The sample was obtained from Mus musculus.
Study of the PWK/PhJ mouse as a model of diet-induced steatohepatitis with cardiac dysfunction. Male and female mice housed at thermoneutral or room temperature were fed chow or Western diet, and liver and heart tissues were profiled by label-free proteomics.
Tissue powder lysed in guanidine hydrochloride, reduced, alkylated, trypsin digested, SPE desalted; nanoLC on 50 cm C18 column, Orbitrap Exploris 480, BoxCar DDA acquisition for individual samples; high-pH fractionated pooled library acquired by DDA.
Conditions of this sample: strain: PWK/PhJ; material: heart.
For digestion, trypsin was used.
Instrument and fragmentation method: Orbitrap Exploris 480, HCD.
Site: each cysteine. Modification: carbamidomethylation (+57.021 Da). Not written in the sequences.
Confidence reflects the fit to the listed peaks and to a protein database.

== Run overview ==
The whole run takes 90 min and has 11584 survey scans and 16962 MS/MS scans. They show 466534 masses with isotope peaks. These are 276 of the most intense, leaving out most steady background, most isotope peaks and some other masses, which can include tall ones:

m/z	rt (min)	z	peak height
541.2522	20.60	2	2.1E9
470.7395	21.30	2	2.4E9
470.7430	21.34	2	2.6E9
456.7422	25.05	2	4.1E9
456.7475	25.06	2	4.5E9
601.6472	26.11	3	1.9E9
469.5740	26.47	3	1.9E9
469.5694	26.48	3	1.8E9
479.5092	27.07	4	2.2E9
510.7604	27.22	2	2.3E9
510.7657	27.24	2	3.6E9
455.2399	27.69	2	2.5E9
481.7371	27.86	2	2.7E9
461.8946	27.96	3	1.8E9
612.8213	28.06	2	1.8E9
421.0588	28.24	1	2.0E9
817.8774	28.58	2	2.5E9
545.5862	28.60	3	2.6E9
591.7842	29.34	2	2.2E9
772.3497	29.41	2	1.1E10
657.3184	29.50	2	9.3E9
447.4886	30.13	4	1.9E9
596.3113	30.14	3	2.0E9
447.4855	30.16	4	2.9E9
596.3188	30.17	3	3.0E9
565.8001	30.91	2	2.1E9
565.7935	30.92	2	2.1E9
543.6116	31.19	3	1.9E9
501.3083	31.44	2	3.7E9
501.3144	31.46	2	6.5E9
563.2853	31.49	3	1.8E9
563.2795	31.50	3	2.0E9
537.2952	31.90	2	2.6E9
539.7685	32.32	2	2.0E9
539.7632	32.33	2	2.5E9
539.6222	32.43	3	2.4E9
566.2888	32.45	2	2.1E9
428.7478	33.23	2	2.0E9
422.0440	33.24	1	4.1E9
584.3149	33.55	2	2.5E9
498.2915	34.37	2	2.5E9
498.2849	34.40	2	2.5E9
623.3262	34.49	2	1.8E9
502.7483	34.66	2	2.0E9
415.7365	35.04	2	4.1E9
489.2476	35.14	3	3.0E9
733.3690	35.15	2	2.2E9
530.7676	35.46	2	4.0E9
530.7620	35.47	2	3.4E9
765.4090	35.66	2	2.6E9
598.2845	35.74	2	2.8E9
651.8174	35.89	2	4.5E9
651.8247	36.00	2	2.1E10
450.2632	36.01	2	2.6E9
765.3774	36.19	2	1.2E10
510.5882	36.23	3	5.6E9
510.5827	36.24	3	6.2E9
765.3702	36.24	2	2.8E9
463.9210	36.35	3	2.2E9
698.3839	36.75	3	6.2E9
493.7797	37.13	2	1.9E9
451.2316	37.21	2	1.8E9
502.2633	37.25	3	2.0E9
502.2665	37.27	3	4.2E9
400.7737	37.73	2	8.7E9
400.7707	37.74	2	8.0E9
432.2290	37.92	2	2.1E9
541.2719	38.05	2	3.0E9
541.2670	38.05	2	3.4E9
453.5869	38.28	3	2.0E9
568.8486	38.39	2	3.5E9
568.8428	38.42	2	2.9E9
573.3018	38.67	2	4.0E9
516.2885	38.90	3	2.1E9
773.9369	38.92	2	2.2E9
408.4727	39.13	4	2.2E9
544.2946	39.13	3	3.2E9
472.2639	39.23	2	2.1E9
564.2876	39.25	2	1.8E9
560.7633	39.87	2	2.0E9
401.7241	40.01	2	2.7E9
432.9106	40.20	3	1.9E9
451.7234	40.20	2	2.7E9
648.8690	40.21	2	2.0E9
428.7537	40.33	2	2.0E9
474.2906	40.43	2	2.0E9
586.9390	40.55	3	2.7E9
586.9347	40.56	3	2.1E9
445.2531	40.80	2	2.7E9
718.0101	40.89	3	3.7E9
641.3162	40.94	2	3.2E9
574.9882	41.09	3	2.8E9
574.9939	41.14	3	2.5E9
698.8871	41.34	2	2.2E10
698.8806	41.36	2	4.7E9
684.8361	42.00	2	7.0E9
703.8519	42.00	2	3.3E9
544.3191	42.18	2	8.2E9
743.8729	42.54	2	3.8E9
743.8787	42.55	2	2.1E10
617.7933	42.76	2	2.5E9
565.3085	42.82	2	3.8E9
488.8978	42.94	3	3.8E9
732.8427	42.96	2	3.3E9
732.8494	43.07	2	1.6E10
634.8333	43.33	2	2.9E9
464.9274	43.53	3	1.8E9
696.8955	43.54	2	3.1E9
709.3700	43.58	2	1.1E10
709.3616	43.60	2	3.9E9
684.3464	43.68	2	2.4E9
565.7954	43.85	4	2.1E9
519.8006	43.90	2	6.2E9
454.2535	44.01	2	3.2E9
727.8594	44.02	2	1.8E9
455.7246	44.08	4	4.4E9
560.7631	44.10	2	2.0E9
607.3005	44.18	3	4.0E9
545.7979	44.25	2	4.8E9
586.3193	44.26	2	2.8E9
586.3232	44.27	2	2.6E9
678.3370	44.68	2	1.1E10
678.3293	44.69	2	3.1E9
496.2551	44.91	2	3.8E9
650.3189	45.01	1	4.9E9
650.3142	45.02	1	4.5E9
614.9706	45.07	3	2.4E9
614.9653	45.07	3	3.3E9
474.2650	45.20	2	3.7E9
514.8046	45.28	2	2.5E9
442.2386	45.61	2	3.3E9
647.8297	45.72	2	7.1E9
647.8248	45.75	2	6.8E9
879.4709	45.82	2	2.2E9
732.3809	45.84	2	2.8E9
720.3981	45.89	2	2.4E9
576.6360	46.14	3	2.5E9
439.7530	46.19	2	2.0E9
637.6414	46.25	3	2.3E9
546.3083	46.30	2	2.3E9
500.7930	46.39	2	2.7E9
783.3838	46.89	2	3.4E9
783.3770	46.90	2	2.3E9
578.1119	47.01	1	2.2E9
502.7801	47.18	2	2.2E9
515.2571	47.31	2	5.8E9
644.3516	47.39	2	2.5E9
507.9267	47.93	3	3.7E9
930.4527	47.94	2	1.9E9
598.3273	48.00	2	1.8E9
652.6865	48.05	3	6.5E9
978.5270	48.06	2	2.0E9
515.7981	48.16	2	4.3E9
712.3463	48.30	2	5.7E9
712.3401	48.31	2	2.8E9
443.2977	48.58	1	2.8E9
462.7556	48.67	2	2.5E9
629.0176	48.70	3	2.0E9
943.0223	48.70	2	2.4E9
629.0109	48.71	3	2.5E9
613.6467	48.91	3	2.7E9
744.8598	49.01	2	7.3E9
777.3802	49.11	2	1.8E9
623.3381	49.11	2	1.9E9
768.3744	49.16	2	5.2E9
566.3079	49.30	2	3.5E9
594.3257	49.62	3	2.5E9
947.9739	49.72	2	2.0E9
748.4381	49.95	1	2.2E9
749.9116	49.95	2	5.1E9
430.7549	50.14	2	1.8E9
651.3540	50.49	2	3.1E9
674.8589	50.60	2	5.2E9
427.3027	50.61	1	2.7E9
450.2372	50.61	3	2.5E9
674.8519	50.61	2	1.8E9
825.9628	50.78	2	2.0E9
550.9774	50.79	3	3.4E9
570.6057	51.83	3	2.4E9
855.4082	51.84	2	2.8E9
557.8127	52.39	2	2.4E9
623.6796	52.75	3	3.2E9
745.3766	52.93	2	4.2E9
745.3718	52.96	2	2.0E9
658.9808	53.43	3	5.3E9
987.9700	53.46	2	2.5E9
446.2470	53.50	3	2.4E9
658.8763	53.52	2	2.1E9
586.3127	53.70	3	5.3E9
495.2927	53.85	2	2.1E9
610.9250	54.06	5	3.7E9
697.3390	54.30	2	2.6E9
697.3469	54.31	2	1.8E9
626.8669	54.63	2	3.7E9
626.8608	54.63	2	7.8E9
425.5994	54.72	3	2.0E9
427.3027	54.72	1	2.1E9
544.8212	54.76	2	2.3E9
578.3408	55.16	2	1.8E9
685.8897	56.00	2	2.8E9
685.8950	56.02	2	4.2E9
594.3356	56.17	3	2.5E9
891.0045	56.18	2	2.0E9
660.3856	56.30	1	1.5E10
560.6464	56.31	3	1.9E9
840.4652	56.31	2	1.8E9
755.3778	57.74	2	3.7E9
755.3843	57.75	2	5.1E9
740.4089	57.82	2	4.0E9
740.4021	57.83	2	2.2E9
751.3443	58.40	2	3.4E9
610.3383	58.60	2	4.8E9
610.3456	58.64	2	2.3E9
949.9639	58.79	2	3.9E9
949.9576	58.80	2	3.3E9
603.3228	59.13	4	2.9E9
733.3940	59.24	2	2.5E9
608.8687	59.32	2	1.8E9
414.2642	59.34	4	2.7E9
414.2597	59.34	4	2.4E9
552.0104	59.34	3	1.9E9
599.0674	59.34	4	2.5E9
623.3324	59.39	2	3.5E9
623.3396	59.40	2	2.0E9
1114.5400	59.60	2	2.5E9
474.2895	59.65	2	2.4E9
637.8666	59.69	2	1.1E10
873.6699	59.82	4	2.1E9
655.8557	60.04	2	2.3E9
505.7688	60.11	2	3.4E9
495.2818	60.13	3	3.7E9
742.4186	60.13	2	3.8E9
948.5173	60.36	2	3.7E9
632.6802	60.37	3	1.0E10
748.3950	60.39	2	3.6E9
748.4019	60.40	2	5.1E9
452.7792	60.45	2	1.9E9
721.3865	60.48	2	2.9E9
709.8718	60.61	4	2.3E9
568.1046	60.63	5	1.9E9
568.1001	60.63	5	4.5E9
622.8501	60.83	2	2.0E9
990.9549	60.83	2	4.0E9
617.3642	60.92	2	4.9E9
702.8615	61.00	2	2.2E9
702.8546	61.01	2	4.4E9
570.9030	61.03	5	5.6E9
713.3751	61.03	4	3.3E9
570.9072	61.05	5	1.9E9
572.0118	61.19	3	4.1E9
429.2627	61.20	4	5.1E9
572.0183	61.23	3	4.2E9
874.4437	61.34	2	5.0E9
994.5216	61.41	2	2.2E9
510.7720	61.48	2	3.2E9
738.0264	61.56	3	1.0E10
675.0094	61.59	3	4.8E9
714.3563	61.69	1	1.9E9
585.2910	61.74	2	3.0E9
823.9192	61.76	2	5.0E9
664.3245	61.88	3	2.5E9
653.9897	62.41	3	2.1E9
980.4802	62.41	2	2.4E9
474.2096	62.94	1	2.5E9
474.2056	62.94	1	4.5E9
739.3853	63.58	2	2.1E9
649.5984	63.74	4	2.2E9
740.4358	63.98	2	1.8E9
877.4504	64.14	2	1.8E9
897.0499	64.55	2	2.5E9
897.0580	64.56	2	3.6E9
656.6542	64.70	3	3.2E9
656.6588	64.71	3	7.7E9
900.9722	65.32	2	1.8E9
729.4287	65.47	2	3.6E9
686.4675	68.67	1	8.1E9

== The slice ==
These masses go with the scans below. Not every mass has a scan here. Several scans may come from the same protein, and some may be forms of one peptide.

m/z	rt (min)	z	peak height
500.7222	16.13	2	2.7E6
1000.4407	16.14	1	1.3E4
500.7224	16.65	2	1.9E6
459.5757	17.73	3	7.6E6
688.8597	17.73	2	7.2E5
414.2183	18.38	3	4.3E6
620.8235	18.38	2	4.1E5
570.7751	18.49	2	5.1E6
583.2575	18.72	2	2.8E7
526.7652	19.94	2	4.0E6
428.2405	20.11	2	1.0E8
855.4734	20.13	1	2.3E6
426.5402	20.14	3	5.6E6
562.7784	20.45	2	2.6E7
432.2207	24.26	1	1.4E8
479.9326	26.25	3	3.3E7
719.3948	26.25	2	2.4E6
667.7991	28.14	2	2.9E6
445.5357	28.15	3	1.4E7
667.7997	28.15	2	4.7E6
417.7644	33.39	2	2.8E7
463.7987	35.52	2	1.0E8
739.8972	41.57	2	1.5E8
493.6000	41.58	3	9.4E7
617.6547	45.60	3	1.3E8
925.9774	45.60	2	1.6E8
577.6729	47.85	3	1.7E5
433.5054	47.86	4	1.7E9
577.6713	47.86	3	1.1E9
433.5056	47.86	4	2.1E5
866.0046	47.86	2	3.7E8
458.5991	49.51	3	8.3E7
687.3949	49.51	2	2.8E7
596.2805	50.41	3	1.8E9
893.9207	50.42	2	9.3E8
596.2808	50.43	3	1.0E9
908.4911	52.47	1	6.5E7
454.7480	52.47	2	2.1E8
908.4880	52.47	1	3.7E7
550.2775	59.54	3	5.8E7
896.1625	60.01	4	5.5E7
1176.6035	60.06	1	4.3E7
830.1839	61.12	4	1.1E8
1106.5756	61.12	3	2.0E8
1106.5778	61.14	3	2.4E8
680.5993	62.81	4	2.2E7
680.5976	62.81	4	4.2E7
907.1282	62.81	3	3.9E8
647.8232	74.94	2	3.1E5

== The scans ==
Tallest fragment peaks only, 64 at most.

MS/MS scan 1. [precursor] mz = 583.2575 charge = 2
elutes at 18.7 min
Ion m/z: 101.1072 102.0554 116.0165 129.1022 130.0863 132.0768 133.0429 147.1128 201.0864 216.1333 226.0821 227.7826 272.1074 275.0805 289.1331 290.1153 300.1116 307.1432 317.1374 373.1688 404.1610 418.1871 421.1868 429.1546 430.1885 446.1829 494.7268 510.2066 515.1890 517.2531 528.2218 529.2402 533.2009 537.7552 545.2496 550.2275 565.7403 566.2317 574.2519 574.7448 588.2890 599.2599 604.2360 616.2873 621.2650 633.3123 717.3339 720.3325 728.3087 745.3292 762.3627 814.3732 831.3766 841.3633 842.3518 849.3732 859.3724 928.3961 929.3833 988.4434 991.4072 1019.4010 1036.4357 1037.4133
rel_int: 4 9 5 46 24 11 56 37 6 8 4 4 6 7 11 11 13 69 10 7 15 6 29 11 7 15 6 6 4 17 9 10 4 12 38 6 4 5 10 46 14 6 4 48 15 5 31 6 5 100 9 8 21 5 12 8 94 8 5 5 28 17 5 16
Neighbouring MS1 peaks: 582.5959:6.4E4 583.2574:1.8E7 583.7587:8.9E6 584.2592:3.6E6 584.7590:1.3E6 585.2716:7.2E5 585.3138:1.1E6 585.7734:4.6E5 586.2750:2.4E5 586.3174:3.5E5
ID: CREVAENCK
Certainty: 99%
Source protein: Isocitrate dehydrogenase [NAD] subunit alpha, mitochondrial (Idh3a, Q9D6R2)
Peak identities: 101.11 imm. K, 102.06 imm. E, 129.10 y1-H2O, 130.09 y1-NH3, 133.04 a1, 147.11 y1, 201.09 internal AE, 275.08 internal NC, 289.13 y2-H2O, 290.12 y2-NH3, 300.11 b2-NH3, 307.14 y2, 317.14 b2, 373.17 b6++, 404.16 y3-NH3, 418.19 a3, 421.19 y3, 429.15 b3-NH3, 430.19 b7++, 446.18 b3, 494.73 y8-NH3++, 510.21 b8++, 517.25 a4, 528.22 b4-NH3, 533.20 y4-NH3, 545.25 b4, 550.23 y4, 574.25 prec-H2O++, 574.74 prec-NH3++, 588.29 a5, 599.26 b5-NH3, 604.24 y5-NH3, 616.29 b5, 621.27 y5, 717.33 a6, 720.33 y6, 728.31 b6-NH3, 745.33 b6, 831.38 a7, 841.36 b7-H2O, 842.35 b7-NH3, 849.37 y7, 859.37 b7, 988.44 y8-NH3, 991.41 a8, 1019.40 b8

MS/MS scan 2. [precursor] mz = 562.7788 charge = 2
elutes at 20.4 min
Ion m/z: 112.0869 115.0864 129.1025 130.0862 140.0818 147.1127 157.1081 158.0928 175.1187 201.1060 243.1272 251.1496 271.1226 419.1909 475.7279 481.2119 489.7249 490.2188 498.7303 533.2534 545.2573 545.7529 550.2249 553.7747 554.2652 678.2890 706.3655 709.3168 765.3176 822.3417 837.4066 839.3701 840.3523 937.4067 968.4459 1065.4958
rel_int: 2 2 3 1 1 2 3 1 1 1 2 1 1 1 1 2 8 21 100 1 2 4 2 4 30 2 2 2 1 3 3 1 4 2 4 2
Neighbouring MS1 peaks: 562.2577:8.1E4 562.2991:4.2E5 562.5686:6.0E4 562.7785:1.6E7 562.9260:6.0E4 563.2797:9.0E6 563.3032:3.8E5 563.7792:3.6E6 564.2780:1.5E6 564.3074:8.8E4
ID: RMMMQSGRK
Certainty: 99%
Source protein: ADP/ATP translocase 1 (Slc25a4, P48962) (or a close relative)
Peak identities: 112.09 imm. R-NH3, 129.10 y1-H2O, 130.09 y1-NH3, 147.11 y1, 271.12 b2-NH3, 419.19 b3, 481.21 b8-NH3++, 489.72 b8++, 550.22 b4, 553.77 prec-H2O++, 554.27 prec-NH3++, 678.29 b5, 706.37 y6, 765.32 b6, 822.34 b7, 837.41 y7, 968.45 y8

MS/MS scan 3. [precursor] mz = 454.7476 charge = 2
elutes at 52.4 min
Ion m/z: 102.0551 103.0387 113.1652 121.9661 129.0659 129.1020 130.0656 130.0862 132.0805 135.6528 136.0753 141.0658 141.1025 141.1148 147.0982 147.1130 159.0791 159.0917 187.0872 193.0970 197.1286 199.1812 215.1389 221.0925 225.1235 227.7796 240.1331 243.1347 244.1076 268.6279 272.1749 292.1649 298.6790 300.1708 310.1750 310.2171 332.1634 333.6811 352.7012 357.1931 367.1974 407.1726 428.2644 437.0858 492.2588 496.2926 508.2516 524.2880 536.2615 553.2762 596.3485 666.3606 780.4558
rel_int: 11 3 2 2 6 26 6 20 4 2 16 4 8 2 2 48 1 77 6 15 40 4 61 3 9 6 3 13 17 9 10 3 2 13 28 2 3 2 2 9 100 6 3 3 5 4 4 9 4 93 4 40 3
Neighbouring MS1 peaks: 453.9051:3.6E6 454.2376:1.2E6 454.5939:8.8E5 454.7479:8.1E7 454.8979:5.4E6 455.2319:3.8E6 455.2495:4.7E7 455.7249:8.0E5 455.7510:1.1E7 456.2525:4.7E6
ID: ELLWGYK
Certainty: 99%
Source protein: Platelet glycoprotein 4 (Cd36, Q08857) (or a close relative)
Peak identities: 102.06 a1, 129.10 y1-H2O, 130.09 y1-NH3, 136.08 imm. Y, 147.11 y1, 159.09 imm. W, 193.10 internal GY-CO, 215.14 a2, 221.09 internal GY, 225.12 b2-H2O, 243.13 b2, 244.11 internal WG, 268.63 y4-NH3++, 272.17 internal LW-CO, 292.16 y2-H2O, 300.17 internal LW, 310.18 y2, 333.68 y5++, 357.19 internal LWG, 367.20 y3, 407.17 internal WGY, 524.29 b4-H2O, 553.28 y4, 666.36 y5

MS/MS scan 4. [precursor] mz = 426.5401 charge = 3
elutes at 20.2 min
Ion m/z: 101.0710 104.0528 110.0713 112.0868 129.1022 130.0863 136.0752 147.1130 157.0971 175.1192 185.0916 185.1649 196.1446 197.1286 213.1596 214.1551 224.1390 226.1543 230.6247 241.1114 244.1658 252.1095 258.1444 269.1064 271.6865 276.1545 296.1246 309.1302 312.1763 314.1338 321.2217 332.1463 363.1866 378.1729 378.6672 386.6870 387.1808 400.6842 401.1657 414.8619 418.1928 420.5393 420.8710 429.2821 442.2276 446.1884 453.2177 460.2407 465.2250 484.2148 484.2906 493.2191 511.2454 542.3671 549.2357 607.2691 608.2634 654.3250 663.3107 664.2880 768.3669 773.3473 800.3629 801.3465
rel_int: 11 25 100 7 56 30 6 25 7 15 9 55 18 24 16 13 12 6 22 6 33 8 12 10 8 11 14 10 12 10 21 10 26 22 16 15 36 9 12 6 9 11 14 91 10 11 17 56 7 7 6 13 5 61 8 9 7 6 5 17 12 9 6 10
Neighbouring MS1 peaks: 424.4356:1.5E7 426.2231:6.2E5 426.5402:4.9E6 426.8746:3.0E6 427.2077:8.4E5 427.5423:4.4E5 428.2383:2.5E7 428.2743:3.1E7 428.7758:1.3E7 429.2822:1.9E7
ID: QLMHNGHPSEK
Certainty: 99%
Source protein: Spectrin beta chain, non-erythrocytic 1 (Sptbn1, Q62261)
Peak identities: 101.07 a1, 104.05 imm. M, 110.07 imm. H, 129.10 y1-H2O, 130.09 y1-NH3, 147.11 y1, 157.10 internal PS-CO, 185.09 internal PS, 214.16 a2, 224.14 b2-H2O, 230.62 y4++, 241.11 internal MH-CO, 252.11 internal HN, 258.14 y2-H2O, 269.11 internal MH, 276.15 y2, 296.12 internal PSE-H2O, 309.13 internal HNG, 314.13 internal PSE, 363.19 y3, 400.68 b7-H2O++, 420.54 prec-H2O+++, 420.87 prec-NH3+++, 442.23 y4-H2O, 446.19 internal HNGH, 453.22 y8++, 460.24 y4, 493.22 b4-NH3, 607.27 b5-NH3, 654.33 y6, 663.31 b6-H2O, 664.29 b6-NH3, 768.37 y7, 800.36 b7-H2O, 801.35 b7-NH3

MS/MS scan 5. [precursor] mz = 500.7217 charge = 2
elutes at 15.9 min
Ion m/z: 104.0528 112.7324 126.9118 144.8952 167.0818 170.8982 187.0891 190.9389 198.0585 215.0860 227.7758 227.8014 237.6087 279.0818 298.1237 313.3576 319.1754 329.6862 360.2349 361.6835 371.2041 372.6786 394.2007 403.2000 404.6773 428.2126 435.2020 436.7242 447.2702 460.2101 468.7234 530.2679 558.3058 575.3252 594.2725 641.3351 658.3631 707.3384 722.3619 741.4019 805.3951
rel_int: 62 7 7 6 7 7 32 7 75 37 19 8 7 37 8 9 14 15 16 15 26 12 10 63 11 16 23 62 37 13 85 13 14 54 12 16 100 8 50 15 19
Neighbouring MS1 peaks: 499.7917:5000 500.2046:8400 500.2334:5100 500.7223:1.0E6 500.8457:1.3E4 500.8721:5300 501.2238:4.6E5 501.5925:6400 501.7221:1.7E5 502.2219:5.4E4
ID: MM(+15.99)M(+15.99)QSGRK
Certainty: 95%
Source protein: ADP/ATP translocase 1 (Slc25a4, P48962) (or a close relative)
Peak identities: 104.05 imm. M, 215.09 b2-CH4SO, 279.08 b2, 329.69 y6-CH4SO++, 360.23 y3, 361.68 y6++, 403.20 y7-CH4SO++, 435.20 y7++, 447.27 y4, 468.72 prec-CH4SO++, 575.33 y5, 658.36 y6-CH4SO, 722.36 y6, 805.40 y7-CH4SO

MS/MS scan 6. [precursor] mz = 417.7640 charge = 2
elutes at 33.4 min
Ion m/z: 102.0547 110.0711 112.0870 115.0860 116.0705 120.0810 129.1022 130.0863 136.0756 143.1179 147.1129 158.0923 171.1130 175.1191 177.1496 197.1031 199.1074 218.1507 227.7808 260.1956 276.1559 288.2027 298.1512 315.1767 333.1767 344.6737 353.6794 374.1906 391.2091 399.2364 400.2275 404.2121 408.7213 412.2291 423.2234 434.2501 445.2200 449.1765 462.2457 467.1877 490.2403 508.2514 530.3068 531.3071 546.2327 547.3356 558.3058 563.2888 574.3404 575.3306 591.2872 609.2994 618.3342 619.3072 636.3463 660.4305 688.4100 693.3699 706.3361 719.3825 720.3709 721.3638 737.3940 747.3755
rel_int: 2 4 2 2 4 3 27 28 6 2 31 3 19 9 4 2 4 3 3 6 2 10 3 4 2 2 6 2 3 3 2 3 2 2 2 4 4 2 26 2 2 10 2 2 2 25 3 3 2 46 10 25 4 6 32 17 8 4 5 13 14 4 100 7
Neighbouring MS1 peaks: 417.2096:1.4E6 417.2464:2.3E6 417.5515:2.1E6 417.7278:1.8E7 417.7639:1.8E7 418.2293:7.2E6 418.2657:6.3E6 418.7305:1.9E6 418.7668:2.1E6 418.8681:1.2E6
ID: RYAALLK
Certainty: 90%
Source protein: Leucine-rich PPR motif-containing protein, mitochondrial (Lrpprc, Q6PB66)
Peak identities: 112.09 imm. R-NH3, 129.10 y1-H2O, 130.09 y1-NH3, 136.08 imm. Y, 147.11 y1, 260.20 y2, 391.21 b3, 434.25 a4, 445.22 b4-NH3, 462.25 b4, 547.34 a5, 558.31 b5-NH3, 575.33 b5, 688.41 b6

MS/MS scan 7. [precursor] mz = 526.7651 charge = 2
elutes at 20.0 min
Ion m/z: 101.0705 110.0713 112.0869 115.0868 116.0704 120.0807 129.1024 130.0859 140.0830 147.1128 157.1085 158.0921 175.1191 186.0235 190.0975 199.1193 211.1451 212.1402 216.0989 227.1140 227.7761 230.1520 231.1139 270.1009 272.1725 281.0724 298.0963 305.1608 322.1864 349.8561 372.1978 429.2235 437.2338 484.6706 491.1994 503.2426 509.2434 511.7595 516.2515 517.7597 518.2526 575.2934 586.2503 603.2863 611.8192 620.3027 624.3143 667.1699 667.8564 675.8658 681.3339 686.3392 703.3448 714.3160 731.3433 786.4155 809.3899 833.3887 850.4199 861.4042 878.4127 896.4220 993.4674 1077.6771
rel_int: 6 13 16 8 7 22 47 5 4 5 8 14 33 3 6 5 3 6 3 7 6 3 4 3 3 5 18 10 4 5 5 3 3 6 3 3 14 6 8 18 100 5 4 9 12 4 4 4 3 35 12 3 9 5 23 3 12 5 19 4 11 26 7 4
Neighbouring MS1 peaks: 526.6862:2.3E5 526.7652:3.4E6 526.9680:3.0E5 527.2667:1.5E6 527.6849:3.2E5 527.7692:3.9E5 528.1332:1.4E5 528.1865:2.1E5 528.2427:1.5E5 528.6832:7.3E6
ID: RSQGSSQFR
Certainty: 99%
Source protein: Serine/threonine-protein phosphatase 2A 56 kDa regulatory subunit alpha isoform (Ppp2r5a, Q6PD03)
Peak identities: 101.07 imm. Q, 112.09 imm. R-NH3, 120.08 imm. F, 157.11 y1-H2O, 158.09 y1-NH3, 175.12 y1, 216.10 internal SQ, 227.11 b2-NH3, 305.16 y2-NH3, 322.19 y2, 372.20 b3, 429.22 b4, 516.25 b5, 517.76 prec-H2O++, 518.25 prec-NH3++, 575.29 a6, 586.25 b6-NH3, 603.29 b6, 624.31 y5, 681.33 y6, 703.34 a7, 714.32 b7-NH3, 731.34 b7, 809.39 y7, 850.42 a8, 878.41 b8, 896.42 y8

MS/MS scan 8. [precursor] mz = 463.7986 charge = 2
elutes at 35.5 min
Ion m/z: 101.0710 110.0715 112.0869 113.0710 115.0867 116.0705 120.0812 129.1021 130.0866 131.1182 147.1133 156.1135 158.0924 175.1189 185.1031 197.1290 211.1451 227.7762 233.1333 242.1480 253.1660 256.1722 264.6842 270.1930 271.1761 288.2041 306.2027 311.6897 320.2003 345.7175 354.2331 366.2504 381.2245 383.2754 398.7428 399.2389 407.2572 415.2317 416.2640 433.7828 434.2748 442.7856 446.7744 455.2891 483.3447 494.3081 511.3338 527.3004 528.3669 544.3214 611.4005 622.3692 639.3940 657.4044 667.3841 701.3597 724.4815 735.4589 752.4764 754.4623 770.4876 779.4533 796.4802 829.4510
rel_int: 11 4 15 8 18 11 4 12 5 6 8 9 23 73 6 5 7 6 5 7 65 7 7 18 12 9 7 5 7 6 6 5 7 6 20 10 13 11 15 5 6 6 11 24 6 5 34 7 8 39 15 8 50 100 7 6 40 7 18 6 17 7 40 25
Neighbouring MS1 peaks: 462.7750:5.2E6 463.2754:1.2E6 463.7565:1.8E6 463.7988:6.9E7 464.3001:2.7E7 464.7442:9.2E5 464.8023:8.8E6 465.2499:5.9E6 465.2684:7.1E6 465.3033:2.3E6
ID: LRLQQLR
Certainty: 99%
Source protein: NADH dehydrogenase [ubiquinone] 1 beta subcomplex subunit 6 (Ndufb6, Q3UIU2)
Peak identities: 101.07 imm. Q, 112.09 imm. R-NH3, 158.09 y1-NH3, 175.12 y1, 242.15 internal LQ, 253.17 b2-NH3, 256.17 b4++, 270.19 b2, 271.18 y2-NH3, 288.20 y2, 311.69 b5-NH3++, 320.20 b5++, 366.25 b3-NH3, 383.28 b3, 398.74 y6-NH3++, 399.24 y3-NH3, 407.26 y6++, 416.26 y3, 455.29 prec-NH3++, 494.31 b4-NH3, 511.33 b4, 527.30 y4-NH3, 544.32 y4, 611.40 a5, 622.37 b5-NH3, 639.39 b5, 657.40 y5, 724.48 a6, 735.46 b6-NH3, 752.48 b6, 796.48 y6-NH3

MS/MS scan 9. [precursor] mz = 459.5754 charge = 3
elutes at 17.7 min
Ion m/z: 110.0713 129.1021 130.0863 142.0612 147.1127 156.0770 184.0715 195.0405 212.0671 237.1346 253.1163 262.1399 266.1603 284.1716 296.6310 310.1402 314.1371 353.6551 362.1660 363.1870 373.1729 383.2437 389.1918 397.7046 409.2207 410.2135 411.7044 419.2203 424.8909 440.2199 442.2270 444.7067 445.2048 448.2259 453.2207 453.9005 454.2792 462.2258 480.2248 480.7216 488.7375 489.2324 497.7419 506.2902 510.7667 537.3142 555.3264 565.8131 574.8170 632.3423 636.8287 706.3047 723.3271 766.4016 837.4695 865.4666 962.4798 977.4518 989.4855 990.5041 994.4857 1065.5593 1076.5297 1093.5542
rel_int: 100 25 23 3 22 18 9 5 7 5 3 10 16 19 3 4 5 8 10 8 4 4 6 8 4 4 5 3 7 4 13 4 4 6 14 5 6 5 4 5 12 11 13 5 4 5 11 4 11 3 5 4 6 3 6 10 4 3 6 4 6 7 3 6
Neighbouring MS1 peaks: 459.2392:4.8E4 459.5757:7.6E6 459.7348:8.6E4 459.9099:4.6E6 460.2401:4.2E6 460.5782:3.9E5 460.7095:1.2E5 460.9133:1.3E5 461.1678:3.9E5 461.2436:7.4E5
ID: NNHRSNVTAVHK
Certainty: 99%
Source protein: Isocitrate dehydrogenase [NAD] subunit alpha, mitochondrial (Idh3a, Q9D6R2)
Peak identities: 110.07 imm. H, 129.10 y1-H2O, 130.09 y1-NH3, 147.11 y1, 212.07 b2-NH3, 237.13 internal VH, 253.12 b4-NH3++, 266.16 y2-H2O, 284.17 y2, 296.63 b5-NH3++, 353.66 b6-NH3++, 362.17 b6++, 383.24 y3, 409.22 internal TAVH, 411.70 b7++, 453.22 b8-H2O++, 453.90 prec-NH3+++, 454.28 y4, 462.23 b8++, 488.74 b9-H2O++, 489.23 b9-NH3++, 497.74 b9++, 506.29 y9++, 537.31 y5-H2O, 555.33 y5, 565.81 y10-H2O++, 574.82 y10++, 706.30 b6-NH3, 723.33 b6, 837.47 y8-H2O, 977.45 b9-NH3, 994.49 b9, 1065.56 a10, 1076.53 b10-NH3, 1093.55 b10

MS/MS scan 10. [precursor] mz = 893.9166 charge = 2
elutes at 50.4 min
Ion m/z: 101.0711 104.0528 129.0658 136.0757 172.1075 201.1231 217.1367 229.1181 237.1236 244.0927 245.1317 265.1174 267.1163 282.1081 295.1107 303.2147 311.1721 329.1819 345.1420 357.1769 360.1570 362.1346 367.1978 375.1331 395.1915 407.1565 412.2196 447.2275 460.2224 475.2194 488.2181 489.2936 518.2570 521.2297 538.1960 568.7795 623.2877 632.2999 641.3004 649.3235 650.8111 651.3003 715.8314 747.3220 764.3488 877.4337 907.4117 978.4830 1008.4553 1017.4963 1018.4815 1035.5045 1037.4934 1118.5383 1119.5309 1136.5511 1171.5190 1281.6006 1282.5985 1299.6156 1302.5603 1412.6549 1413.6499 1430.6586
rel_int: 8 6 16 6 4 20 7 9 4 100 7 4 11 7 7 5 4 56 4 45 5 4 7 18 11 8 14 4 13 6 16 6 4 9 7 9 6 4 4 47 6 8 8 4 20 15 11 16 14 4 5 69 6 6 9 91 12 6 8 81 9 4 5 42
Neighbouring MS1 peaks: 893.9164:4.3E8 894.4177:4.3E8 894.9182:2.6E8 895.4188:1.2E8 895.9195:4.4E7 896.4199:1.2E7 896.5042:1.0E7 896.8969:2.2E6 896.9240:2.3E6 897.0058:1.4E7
ID: GADIMYTGTLDCWRK
Certainty: 99%
Source protein: ADP/ATP translocase 1 (Slc25a4, P48962)
Peak identities: 101.07 a2, 104.05 imm. M, 129.07 b2, 136.08 imm. Y, 201.12 internal DI-CO, 217.14 internal IM-CO, 229.12 internal DI, 237.12 internal YT-CO, 244.09 b3, 245.13 internal IM, 265.12 internal YT, 267.12 internal MY-CO, 295.11 internal MY, 303.21 y2, 329.18 a4, 357.18 b4, 360.16 internal DIM, 460.22 a5, 488.22 b5, 489.29 y3, 518.26 y8++, 568.78 y9++, 632.30 y4-NH3, 641.30 y10-H2O++, 649.32 y4, 715.83 y11++, 747.32 y5-NH3, 764.35 y5, 877.43 y6, 978.48 y7, 1017.50 y8-H2O, 1018.48 y8-NH3, 1035.50 y8, 1118.54 y9-H2O, 1119.53 y9-NH3, 1136.55 y9, 1281.60 y10-H2O, 1282.60 y10-NH3, 1299.62 y10, 1412.65 y11-H2O, 1413.65 y11-H2O M+1, 1430.66 y11

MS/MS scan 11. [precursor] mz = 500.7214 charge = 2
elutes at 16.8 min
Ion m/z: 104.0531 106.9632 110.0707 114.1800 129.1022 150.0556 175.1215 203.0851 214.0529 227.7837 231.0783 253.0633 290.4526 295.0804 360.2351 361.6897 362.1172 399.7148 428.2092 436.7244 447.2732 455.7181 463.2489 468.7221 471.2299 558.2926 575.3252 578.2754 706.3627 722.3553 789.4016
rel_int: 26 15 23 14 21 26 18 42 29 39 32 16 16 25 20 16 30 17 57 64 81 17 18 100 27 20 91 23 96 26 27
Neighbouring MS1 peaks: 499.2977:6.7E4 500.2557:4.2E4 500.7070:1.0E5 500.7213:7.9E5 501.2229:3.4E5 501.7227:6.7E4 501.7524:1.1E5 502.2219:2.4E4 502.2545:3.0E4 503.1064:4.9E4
The same precursor as scan 5. A modification may sit on another residue here, which would move the fragments between the two sites. Recurring here: scan 5's y3, y4 and y5.
ID: M(+15.99)M(+15.99)MQSGRK
Certainty: 95%
Source protein: ADP/ATP translocase 1 (Slc25a4, P48962) (or a close relative)
Peak identities: 104.05 imm. M, 129.10 y1-H2O, 231.08 b2-CH4SO, 295.08 b2, 360.24 y3, 362.12 b3-CH4SO, 447.27 y4, 468.72 prec-CH4SO++, 558.29 y5-NH3, 575.33 y5, 706.36 y6, 789.40 y7-CH4SO

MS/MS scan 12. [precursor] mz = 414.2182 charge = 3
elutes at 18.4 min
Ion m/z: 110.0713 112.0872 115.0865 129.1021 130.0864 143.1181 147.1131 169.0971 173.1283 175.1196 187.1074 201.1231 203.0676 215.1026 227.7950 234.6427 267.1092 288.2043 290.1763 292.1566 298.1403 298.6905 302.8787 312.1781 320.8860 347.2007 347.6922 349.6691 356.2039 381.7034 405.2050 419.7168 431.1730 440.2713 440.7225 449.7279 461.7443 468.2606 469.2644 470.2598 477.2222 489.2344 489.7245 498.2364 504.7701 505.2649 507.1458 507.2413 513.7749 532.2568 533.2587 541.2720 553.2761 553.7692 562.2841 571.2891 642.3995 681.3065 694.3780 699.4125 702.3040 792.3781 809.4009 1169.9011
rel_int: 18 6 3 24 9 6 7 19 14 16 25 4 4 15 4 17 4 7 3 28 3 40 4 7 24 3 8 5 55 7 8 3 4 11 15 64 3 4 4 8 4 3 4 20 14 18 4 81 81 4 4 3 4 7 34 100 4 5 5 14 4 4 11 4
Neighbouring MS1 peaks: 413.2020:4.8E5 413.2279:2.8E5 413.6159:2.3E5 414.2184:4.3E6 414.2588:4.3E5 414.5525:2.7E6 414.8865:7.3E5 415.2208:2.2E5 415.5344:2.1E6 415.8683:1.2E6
ID: VDSIDDRHRK
Certainty: 99%
Source protein: Spectrin beta chain, non-erythrocytic 1 (Sptbn1, Q62261)
Peak identities: 110.07 imm. H, 112.09 imm. R-NH3, 129.10 y1-H2O, 130.09 y1-NH3, 147.11 y1, 173.13 internal SI-CO, 187.11 a2, 201.12 internal SI, 203.07 internal DS, 215.10 b2, 290.18 y4-NH3++, 298.69 y4++, 347.20 y5-H2O++, 347.69 y5-NH3++, 356.20 y5++, 405.21 y6-NH3++, 440.27 y3, 461.74 y7-NH3++, 470.26 y7++, 504.77 y8-H2O++, 505.26 y8-NH3++, 513.77 y8++, 562.28 y9-H2O++, 571.29 y9++, 694.38 y5-NH3, 809.40 y6-NH3

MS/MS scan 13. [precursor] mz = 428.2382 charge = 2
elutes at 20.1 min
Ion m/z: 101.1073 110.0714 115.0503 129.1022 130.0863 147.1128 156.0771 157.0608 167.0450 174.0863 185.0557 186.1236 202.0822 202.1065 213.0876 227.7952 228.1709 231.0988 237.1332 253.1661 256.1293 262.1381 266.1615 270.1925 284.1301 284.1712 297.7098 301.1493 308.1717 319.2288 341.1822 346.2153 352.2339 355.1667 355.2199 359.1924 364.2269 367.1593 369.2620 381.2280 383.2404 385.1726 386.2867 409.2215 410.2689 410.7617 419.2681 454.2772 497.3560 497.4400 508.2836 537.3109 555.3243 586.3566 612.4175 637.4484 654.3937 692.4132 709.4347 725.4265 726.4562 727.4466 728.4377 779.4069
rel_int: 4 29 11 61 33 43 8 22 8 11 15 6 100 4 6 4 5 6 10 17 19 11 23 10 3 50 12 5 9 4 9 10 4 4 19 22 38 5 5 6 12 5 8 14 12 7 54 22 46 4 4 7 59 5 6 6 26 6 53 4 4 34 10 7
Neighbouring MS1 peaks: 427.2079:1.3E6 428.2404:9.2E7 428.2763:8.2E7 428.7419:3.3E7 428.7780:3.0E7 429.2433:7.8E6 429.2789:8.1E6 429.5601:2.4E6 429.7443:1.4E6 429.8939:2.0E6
Compared with scan 9, this peptide measures about 521.24 Da lighter. Shared peaks include that scan's y1, y2, y3, y4 and y5. Shifted by that mass: scan 9's b6 to 202.08 (b2 here).
ID: SNVTAVHK
Certainty: 99%
Source protein: Isocitrate dehydrogenase [NAD] subunit alpha, mitochondrial (Idh3a, Q9D6R2)
Peak identities: 101.11 imm. K, 110.07 imm. H, 129.10 y1-H2O, 130.09 y1-NH3, 147.11 y1, 174.09 a2, 185.06 b2-NH3, 202.08 b2, 266.16 y2-H2O, 284.17 y2, 301.15 b3, 308.17 internal AVH, 383.24 y3, 385.17 b4-NH3, 409.22 internal TAVH, 454.28 y4, 537.31 y5-H2O, 555.32 y5, 654.39 y6
Probably co-isolated: IRVKPDK/2 at m/z 428.27, with 262.14 y2, 270.19 b2, 359.19 y3, 369.26 b3, 497.36 b4, 586.36 y5, 709.43 b6

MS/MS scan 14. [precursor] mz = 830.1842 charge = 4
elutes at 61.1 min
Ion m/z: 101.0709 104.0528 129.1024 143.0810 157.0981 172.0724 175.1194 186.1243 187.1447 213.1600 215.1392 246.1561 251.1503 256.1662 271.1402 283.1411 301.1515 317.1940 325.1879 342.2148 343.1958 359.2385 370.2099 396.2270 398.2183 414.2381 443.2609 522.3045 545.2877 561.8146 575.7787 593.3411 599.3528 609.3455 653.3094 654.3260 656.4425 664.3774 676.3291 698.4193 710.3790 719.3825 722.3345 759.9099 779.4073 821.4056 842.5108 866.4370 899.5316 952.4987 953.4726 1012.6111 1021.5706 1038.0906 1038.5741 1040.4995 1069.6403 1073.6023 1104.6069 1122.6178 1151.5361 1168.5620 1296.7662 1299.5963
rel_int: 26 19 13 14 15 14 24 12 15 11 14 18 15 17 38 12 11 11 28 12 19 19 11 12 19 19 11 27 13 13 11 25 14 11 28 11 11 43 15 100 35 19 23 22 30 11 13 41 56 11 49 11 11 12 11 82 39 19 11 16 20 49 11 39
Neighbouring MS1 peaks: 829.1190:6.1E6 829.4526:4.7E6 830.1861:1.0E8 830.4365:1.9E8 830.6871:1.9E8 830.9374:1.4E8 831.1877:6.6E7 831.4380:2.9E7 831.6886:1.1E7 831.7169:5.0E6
ID: AALSAGKVPPETIDSVIVGNVMQSSSDAAYLAR
Certainty: 99%
Source protein: 3-ketoacyl-CoA thiolase, mitochondrial (Acaa2, Q8BWT1)
Peak identities: 101.07 imm. Q, 104.05 imm. M, 129.10 internal VG-CO, 143.08 b2, 157.10 internal VG, 172.07 internal GN, 175.12 y1, 186.12 internal GK, 213.16 internal VI, 246.16 y2, 256.17 b3, 271.14 internal VGN, 325.19 b4-H2O, 342.21 y3-NH3, 343.20 b4, 359.24 y3, 370.21 internal VGNV, 396.23 b5-H2O, 414.24 b5, 522.30 y4, 561.81 b12++, 575.78 y11-H2O++, 593.34 y5, 599.35 b7, 609.35 b13-H2O++, 664.38 y6, 698.42 b8, 710.38 b15-H2O++, 719.38 b15++, 759.91 b16-H2O++, 779.41 y7, 866.44 y8, 953.47 y9, 1021.57 b11, 1040.50 y10, 1104.61 b12-H2O, 1122.62 b12, 1151.54 y11-NH3, 1168.56 y11, 1299.60 y12
Probably co-isolated: LTQAAVETHLQNLGLGGELLLAAR/3 at m/z 830.13, with 215.14 b2, 317.19 y3, 656.44 y6, 842.51 y8, 899.53 y9, 1012.61 y10, 1069.64 y11, 1296.77 y13

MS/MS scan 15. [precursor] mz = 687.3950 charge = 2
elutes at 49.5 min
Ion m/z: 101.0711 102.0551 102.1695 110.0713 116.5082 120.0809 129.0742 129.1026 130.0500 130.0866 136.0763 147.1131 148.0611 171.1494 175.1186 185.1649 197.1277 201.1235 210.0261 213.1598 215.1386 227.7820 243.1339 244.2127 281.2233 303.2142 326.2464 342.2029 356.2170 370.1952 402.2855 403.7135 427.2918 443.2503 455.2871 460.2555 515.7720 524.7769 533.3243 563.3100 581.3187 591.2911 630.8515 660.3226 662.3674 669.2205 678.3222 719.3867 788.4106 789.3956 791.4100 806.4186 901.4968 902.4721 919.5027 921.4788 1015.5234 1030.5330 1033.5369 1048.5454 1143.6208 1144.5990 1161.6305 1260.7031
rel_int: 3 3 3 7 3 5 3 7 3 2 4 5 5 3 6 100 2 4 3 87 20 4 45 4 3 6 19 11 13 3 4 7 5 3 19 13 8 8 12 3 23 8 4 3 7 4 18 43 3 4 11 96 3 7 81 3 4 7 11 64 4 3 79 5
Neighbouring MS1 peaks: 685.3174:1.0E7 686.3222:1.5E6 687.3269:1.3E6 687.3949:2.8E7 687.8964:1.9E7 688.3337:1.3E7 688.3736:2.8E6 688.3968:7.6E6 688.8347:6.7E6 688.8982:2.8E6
ID: LVLELSGEMVRK
Certainty: 99%
Source protein: NADH dehydrogenase [ubiquinone] iron-sulfur protein 2, mitochondrial (Ndufs2, Q91WD5)
Peak identities: 102.06 imm. E, 129.10 y1-H2O, 130.09 y1-NH3, 147.11 y1, 185.16 a2, 201.12 internal LS, 213.16 b2, 215.14 internal LE-CO, 243.13 internal LE, 303.21 y2, 326.25 b3, 342.20 internal VLE, 356.22 internal LEL, 402.29 y3, 403.71 y7++, 427.29 a4, 443.25 internal LELS, 455.29 b4, 460.26 y8++, 515.77 y9-H2O++, 524.78 y9++, 533.32 y4, 581.32 y10++, 630.85 y11++, 662.37 y5, 719.39 y6, 788.41 y7-H2O, 789.40 y7-NH3, 806.42 y7, 901.50 y8-H2O, 902.47 y8-NH3, 919.50 y8, 1030.53 y9-H2O, 1048.55 y9, 1143.62 y10-H2O, 1144.60 y10-NH3, 1161.63 y10, 1260.70 y11

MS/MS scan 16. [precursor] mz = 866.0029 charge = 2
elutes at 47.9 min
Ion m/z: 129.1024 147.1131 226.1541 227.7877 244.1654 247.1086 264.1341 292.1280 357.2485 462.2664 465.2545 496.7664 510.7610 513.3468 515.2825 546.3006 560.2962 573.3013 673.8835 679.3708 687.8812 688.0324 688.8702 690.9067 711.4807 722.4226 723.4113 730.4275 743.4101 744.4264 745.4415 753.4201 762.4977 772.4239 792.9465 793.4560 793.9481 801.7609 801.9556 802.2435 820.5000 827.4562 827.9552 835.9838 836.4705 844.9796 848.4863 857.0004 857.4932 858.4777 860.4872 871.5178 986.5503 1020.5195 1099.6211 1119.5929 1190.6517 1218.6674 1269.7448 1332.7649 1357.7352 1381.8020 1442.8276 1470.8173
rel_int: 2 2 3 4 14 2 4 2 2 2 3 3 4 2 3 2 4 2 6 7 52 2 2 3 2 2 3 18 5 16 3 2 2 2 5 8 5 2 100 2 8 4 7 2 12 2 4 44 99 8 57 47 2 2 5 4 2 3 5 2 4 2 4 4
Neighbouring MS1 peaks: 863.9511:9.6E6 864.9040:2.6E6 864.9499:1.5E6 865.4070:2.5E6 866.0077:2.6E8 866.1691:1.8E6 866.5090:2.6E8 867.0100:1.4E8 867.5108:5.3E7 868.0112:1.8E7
ID: QYK(+42.05)GIIDCVVRIPK
Certainty: 90%
Source protein: ADP/ATP translocase 1 (Slc25a4, P48962) (or a close relative)
Peak identities: 129.10 y1-H2O, 147.11 y1, 226.15 y2-H2O, 244.17 y2, 264.13 a2, 292.13 b2, 357.25 y3, 462.27 b3, 510.76 b8++, 513.35 y4, 560.30 b9++, 679.37 b11-NH3++, 687.88 b11++, 711.48 y6, 744.43 b12++, 792.95 b13++, 793.46 y13-NH3++, 857.00 prec-H2O++, 857.49 prec-NH3++, 860.49 b7, 871.52 y7, 986.55 y8, 1020.52 b8, 1099.62 y9, 1119.59 b9, 1190.65 a10, 1218.67 b10, 1269.74 y11, 1357.74 b11-NH3, 1470.82 b12-NH3

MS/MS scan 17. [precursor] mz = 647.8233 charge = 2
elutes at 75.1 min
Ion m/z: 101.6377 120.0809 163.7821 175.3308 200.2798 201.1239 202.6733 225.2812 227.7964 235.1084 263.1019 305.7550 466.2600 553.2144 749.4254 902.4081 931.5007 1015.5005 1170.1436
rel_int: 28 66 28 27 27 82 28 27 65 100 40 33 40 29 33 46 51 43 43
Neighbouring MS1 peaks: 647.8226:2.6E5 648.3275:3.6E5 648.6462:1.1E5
ID: no confident match

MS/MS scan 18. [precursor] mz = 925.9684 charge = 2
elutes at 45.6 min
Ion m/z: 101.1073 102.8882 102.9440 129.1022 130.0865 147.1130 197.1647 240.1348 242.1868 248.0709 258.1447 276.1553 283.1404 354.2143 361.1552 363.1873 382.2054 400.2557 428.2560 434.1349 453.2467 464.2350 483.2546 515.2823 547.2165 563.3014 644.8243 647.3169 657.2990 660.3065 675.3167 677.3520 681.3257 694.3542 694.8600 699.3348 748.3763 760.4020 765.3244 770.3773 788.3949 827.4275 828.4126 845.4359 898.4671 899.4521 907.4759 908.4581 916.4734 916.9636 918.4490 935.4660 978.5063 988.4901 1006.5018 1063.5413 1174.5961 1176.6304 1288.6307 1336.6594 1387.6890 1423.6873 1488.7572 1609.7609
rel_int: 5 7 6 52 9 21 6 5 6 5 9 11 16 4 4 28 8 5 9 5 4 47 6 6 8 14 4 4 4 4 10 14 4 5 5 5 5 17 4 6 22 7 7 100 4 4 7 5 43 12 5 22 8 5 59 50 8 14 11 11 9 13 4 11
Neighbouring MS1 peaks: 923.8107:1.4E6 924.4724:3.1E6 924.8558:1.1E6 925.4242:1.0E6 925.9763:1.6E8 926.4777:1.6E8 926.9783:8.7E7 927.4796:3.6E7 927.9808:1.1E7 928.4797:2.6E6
ID: KLGESCIFAPANVTSEK
Certainty: 99%
Source protein: 3-hydroxyacyl-CoA dehydrogenase type-2 (Hsd17b10, O08756)
Peak identities: 101.11 a1, 129.10 y1-H2O, 130.09 y1-NH3, 147.11 y1, 240.13 internal APA, 242.19 b2, 248.07 internal SC, 258.14 y2-H2O, 276.16 y2, 283.14 internal PAN, 361.16 internal SCI, 363.19 y3, 382.21 internal PANV, 400.26 a4, 428.26 b4, 434.13 internal GESC, 464.24 y4, 483.25 internal PANVT, 515.28 b5, 563.30 y5, 644.82 b12++, 647.32 a6, 657.30 b6-H2O, 675.32 b6, 677.35 y6, 694.35 b13++, 694.86 b13++ M+1, 748.38 y7, 760.40 a7, 770.38 b7-H2O, 788.39 b7, 827.43 y8-H2O, 828.41 y8-NH3, 845.44 y8, 898.47 y9-H2O, 899.45 y9-NH3, 907.48 a8, 916.47 y9, 916.96 prec-H2O++, 918.45 b8-NH3, 935.47 b8, 978.51 a9, 988.49 b9-H2O, 1006.50 b9, 1063.54 y10, 1174.60 b11, 1176.63 y11, 1288.63 b12, 1336.66 y12, 1387.69 b13, 1423.69 y13, 1488.76 b14, 1609.76 y15

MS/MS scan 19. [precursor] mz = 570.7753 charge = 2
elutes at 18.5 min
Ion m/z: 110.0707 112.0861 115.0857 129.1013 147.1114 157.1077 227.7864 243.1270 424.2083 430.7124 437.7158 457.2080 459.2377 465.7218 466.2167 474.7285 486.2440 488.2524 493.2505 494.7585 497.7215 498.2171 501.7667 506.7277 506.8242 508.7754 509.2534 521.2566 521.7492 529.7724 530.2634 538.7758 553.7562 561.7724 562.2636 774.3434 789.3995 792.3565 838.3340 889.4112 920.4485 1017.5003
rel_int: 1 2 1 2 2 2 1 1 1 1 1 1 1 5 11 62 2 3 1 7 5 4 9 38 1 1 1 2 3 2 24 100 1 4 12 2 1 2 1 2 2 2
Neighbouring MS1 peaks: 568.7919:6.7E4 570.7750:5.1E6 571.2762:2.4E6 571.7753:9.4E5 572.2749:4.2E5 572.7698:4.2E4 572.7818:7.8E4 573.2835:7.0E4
ID: RMMM(+15.99)QSGRK
Certainty: 45%
Competing matches: RMM(+15.99)MQSGRK [30%]; RM(+15.99)MMQSGRK [15%]
These differ only in where the modification sits.
Source protein: ADP/ATP translocase 1 (Slc25a4, P48962) (or a close relative)
Peak identities, assuming the first: 112.09 imm. R-NH3, 129.10 y1-H2O, 147.11 y1, 497.72 b8++, 538.78 prec-CH4SO++, 561.77 prec-H2O++, 562.26 prec-NH3++, 774.34 b7-CH4SO, 789.40 y7-CH4SO, 838.33 b7, 920.45 y8-CH4SO

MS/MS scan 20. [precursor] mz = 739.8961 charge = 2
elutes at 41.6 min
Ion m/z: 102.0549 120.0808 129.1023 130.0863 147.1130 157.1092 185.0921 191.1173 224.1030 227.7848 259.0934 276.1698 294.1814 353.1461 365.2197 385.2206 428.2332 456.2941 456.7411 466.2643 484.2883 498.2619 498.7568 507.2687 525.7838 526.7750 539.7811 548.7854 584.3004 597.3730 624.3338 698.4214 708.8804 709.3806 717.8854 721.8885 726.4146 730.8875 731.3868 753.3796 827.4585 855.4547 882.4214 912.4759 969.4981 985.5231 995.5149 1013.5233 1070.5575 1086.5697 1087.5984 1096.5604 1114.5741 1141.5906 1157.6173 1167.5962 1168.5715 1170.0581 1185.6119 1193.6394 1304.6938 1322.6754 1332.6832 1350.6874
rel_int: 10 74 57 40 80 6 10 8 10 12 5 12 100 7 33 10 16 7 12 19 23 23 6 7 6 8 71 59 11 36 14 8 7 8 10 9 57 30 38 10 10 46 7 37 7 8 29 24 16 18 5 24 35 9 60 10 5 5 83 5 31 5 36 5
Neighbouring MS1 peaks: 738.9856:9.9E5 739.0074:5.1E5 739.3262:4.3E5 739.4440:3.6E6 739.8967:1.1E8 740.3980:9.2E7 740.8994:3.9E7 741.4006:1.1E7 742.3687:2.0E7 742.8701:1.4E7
ID: REVVLEEGTTAFK
Certainty: 99%
Source protein: Platelet glycoprotein 4 (Cd36, Q08857)
Peak identities: 102.05 imm. E, 120.08 imm. F, 129.10 y1-H2O, 130.09 y1-NH3, 147.11 y1, 259.09 internal EE, 276.17 y2-H2O, 294.18 y2, 365.22 y3, 385.22 b3, 428.23 b7++, 456.29 a4, 456.74 b8++, 466.26 y4, 484.29 b4, 498.26 y9++, 498.76 b9-NH3++, 507.27 b9++, 548.79 b10-H2O++, 584.30 b11-H2O++, 597.37 b5, 624.33 y6, 698.42 a6, 709.38 b6-NH3, 726.41 b6, 730.89 prec-H2O++, 731.39 prec-NH3++, 753.38 y7, 827.46 a7, 855.45 b7, 882.42 y8, 912.48 b8, 995.51 y9, 1013.52 b9, 1096.56 b10-H2O, 1114.57 b10, 1157.62 a11, 1167.60 b11-H2O, 1168.57 b11-NH3, 1185.61 b11, 1193.64 y11, 1304.69 a12, 1322.68 y12, 1332.68 b12

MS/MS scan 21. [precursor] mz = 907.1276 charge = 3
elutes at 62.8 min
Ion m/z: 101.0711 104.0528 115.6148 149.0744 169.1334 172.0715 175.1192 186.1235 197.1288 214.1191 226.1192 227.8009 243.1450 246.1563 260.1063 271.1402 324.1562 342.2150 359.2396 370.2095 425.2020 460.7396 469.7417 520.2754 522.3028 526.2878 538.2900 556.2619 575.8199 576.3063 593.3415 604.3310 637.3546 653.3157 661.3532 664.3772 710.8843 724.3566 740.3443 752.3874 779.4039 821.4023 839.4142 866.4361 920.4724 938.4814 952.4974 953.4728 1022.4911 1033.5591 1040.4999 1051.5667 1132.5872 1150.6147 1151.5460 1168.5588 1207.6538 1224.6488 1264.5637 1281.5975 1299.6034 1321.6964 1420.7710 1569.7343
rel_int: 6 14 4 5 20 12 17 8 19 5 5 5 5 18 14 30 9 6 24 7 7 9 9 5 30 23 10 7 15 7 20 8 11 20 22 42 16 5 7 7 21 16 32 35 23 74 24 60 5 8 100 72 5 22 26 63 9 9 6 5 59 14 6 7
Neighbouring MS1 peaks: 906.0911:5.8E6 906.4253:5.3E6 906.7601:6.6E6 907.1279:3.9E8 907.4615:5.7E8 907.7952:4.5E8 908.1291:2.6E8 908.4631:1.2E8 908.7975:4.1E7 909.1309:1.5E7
Compared with scan 14, the neutral mass is about 598.35 Da lighter. The peaks in common include that scan's y5, y6, y7, y8, y9, y10, y11 and y12.
ID: VPPETIDSVIVGNVMQSSSDAAYLAR
Certainty: 90%
Competing matches: PVPETIDSVIVGNVMQSSSDAAYLAR [10%]
The peaks leave doubt about the order of one residue pair.
Source protein: 3-ketoacyl-CoA thiolase, mitochondrial (Acaa2, Q8BWT1)
Peak identities, assuming the first: 101.07 imm. Q, 104.05 imm. M, 169.13 a2, 172.07 internal GN, 175.12 y1, 186.12 internal NV-CO, 197.13 b2, 214.12 internal NV, 246.16 y2, 260.11 internal MQ, 271.14 internal VGN, 324.16 internal PPE, 342.22 y3-NH3, 359.24 y3, 370.21 internal VGNV, 425.20 internal PPET, 522.30 y4, 538.29 internal PPETI, 556.26 internal PETID, 593.34 y5, 637.35 b6, 653.32 internal PPETID, 664.38 y6, 752.39 b7, 779.40 y7, 821.40 b8-H2O, 839.41 b8, 866.44 y8, 920.47 b9-H2O, 938.48 b9, 953.47 y9, 1022.49 y10-H2O, 1033.56 b10-H2O, 1040.50 y10, 1051.57 b10, 1168.56 y11, 1207.65 b12, 1281.60 y12-H2O, 1299.60 y12, 1321.70 b13, 1420.77 b14, 1569.73 y15

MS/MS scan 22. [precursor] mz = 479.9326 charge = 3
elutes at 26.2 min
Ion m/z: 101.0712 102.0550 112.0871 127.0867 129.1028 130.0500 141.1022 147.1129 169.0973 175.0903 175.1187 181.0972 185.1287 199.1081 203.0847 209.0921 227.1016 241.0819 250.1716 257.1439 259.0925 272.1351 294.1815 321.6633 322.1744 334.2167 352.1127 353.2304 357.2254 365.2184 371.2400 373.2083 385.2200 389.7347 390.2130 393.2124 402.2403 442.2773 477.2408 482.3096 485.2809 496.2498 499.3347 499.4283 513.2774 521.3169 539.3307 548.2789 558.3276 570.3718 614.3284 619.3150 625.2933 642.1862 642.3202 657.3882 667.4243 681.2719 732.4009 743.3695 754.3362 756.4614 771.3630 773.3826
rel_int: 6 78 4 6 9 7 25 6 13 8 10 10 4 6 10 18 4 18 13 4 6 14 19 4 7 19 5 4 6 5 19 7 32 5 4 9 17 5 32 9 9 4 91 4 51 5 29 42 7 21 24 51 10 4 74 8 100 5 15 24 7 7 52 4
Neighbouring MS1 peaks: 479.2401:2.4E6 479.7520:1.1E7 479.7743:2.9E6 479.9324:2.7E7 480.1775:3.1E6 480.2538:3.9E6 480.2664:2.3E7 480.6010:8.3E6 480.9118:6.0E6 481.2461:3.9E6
ID: RDLQEEPAPVRK
Certainty: 99%
Source protein: Leucine-rich PPR motif-containing protein, mitochondrial (Lrpprc, Q6PB66)
Peak identities: 101.07 imm. Q, 102.06 imm. E, 112.09 imm. R-NH3, 129.10 y1-H2O, 141.10 internal PA-CO, 147.11 y1, 169.10 internal PA, 241.08 internal EE-H2O, 250.17 y4++, 257.14 b4++, 259.09 internal EE, 272.14 b2, 321.66 b5++, 334.22 y6++, 353.23 internal PVR, 357.23 a3, 365.22 internal PAPV, 385.22 b3, 389.73 y7-H2O++, 482.31 y4-NH3, 485.28 a4, 496.25 b4-NH3, 499.33 y4, 513.28 b4, 521.32 internal PAPVR, 570.37 y5, 614.33 a5, 625.29 b5-NH3, 642.32 b5, 667.42 y6, 743.37 a6, 754.34 b6-NH3, 771.36 b6
Probably co-isolated: EPIAASTNR/2 at m/z 479.75, with 175.12 y1, 227.10 b2, 477.24 y4, 548.28 y5, 619.32 y6, 732.40 y7

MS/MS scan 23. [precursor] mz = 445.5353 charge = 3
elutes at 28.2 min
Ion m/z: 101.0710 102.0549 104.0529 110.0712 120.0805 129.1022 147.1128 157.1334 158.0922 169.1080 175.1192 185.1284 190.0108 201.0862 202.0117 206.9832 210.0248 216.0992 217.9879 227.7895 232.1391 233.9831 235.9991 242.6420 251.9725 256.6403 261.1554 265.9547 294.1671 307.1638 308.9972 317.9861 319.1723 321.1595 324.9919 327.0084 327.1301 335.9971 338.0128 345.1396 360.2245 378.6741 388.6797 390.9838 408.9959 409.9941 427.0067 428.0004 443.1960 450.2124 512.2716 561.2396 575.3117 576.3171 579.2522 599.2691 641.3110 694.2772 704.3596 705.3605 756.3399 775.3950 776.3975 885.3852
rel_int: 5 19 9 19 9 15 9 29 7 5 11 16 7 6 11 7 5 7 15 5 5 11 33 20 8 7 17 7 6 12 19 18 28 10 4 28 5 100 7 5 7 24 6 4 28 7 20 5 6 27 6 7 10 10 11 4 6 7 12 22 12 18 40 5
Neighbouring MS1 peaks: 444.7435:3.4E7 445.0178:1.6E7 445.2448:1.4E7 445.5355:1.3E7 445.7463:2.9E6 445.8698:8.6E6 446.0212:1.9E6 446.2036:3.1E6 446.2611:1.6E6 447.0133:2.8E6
ID: HRAFEDEMSGR
Certainty: 99%
Source protein: Spectrin beta chain, non-erythrocytic 1 (Sptbn1, Q62261)
Peak identities: 102.05 imm. E, 104.05 imm. M, 110.07 imm. H, 120.08 imm. F, 158.09 y1-NH3, 175.12 y1, 232.14 y2, 256.64 b4++, 294.17 b2, 319.17 y3, 321.16 b5++, 378.67 b6++, 443.20 b7++, 450.21 y4, 512.27 b4, 561.24 y5-H2O, 579.25 y5, 599.27 y10++, 641.31 b5, 694.28 y6, 756.34 b6, 885.39 b7

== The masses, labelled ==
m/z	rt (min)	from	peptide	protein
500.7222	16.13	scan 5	MM(+15.99)M(+15.99)QSGRK	Slc25a4 (or a close relative)
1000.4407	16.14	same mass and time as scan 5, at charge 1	MM(+15.99)M(+15.99)QSGRK	Slc25a4 (or a close relative)
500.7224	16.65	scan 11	M(+15.99)M(+15.99)MQSGRK	Slc25a4 (or a close relative)
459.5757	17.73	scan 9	NNHRSNVTAVHK	Idh3a
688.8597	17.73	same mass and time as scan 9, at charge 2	NNHRSNVTAVHK	Idh3a
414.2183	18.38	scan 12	VDSIDDRHRK	Sptbn1
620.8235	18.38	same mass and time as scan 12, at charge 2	VDSIDDRHRK	Sptbn1
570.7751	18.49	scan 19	RMMM(+15.99)QSGRK (site uncertain)	Slc25a4 (or a close relative)
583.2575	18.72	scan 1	CREVAENCK	Idh3a
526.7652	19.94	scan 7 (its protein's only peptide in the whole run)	RSQGSSQFR	Ppp2r5a (rests on one peptide)
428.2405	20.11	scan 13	SNVTAVHK	Idh3a
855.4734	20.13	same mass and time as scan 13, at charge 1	SNVTAVHK	Idh3a
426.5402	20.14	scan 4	QLMHNGHPSEK	Sptbn1
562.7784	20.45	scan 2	RMMMQSGRK	Slc25a4 (or a close relative)
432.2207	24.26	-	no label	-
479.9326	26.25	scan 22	RDLQEEPAPVRK	Lrpprc
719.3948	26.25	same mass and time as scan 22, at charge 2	RDLQEEPAPVRK	Lrpprc
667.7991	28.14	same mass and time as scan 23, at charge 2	HRAFEDEMSGR	Sptbn1
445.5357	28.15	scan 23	HRAFEDEMSGR	Sptbn1
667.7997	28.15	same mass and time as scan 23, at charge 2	HRAFEDEMSGR	Sptbn1
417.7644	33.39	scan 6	RYAALLK	Lrpprc
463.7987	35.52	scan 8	LRLQQLR	Ndufb6
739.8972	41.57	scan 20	REVVLEEGTTAFK	Cd36
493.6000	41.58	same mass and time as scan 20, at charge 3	REVVLEEGTTAFK	Cd36
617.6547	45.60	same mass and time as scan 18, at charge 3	KLGESCIFAPANVTSEK	Hsd17b10
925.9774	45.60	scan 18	KLGESCIFAPANVTSEK	Hsd17b10
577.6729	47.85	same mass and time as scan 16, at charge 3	QYK(+42.05)GIIDCVVRIPK	Slc25a4 (or a close relative)
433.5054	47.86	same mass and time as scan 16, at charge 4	QYK(+42.05)GIIDCVVRIPK	Slc25a4 (or a close relative)
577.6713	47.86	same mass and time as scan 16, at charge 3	QYK(+42.05)GIIDCVVRIPK	Slc25a4 (or a close relative)
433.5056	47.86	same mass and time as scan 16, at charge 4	QYK(+42.05)GIIDCVVRIPK	Slc25a4 (or a close relative)
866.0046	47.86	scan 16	QYK(+42.05)GIIDCVVRIPK	Slc25a4 (or a close relative)
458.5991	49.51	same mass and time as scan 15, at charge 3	LVLELSGEMVRK	Ndufs2
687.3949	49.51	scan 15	LVLELSGEMVRK	Ndufs2
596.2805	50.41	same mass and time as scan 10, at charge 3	GADIMYTGTLDCWRK	Slc25a4
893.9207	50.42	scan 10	GADIMYTGTLDCWRK	Slc25a4
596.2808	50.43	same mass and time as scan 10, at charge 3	GADIMYTGTLDCWRK	Slc25a4
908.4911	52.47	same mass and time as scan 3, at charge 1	ELLWGYK	Cd36 (or a close relative)
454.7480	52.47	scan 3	ELLWGYK	Cd36 (or a close relative)
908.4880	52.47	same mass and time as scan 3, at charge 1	ELLWGYK	Cd36 (or a close relative)
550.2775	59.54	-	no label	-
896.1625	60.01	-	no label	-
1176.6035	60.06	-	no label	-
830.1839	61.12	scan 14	AALSAGKVPPETIDSVIVGNVMQSSSDAAYLAR	Acaa2
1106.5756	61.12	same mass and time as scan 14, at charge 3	AALSAGKVPPETIDSVIVGNVMQSSSDAAYLAR	Acaa2
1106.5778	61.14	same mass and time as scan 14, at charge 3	AALSAGKVPPETIDSVIVGNVMQSSSDAAYLAR	Acaa2
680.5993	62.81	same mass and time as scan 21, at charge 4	VPPETIDSVIVGNVMQSSSDAAYLAR	Acaa2
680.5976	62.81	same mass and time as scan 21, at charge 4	VPPETIDSVIVGNVMQSSSDAAYLAR	Acaa2
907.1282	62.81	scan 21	VPPETIDSVIVGNVMQSSSDAAYLAR	Acaa2
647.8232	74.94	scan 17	no label	-

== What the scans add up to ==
- Scans 1, 9 and 13: 3 peptides of Isocitrate dehydrogenase [NAD] subunit alpha, mitochondrial (Idh3a, Q9D6R2). These scans cover residues 189-200 and 215-223 of its 366 residues.
- Scans 2, 5, 10, 11, 16 and 19: 4 peptides of ADP/ATP translocase 1 (Slc25a4, P48962). These scans cover residues 50-63 and 237-260 of its 298 residues. 3 of the peptides could also come from a close relative.
- Scans 3 and 20: 2 peptides of Platelet glycoprotein 4 (Cd36, Q08857). These scans cover residues 40-52 and 177-183 of its 472 residues. 1 of the peptides could also come from a close relative.
- Scans 4, 12 and 23: 3 peptides of Spectrin beta chain, non-erythrocytic 1 (Sptbn1, Q62261). These scans cover residues 680-690, 914-924 and 1250-1259 of its 2363 residues.
- Scans 6 and 22: 2 peptides of Leucine-rich PPR motif-containing protein, mitochondrial (Lrpprc, Q6PB66). These scans cover residues 66-77 and 1356-1362 of its 1392 residues.
- Scans 14 and 21: 2 peptides of 3-ketoacyl-CoA thiolase, mitochondrial (Acaa2, Q8BWT1). These scans cover residues 39-71 of its 397 residues.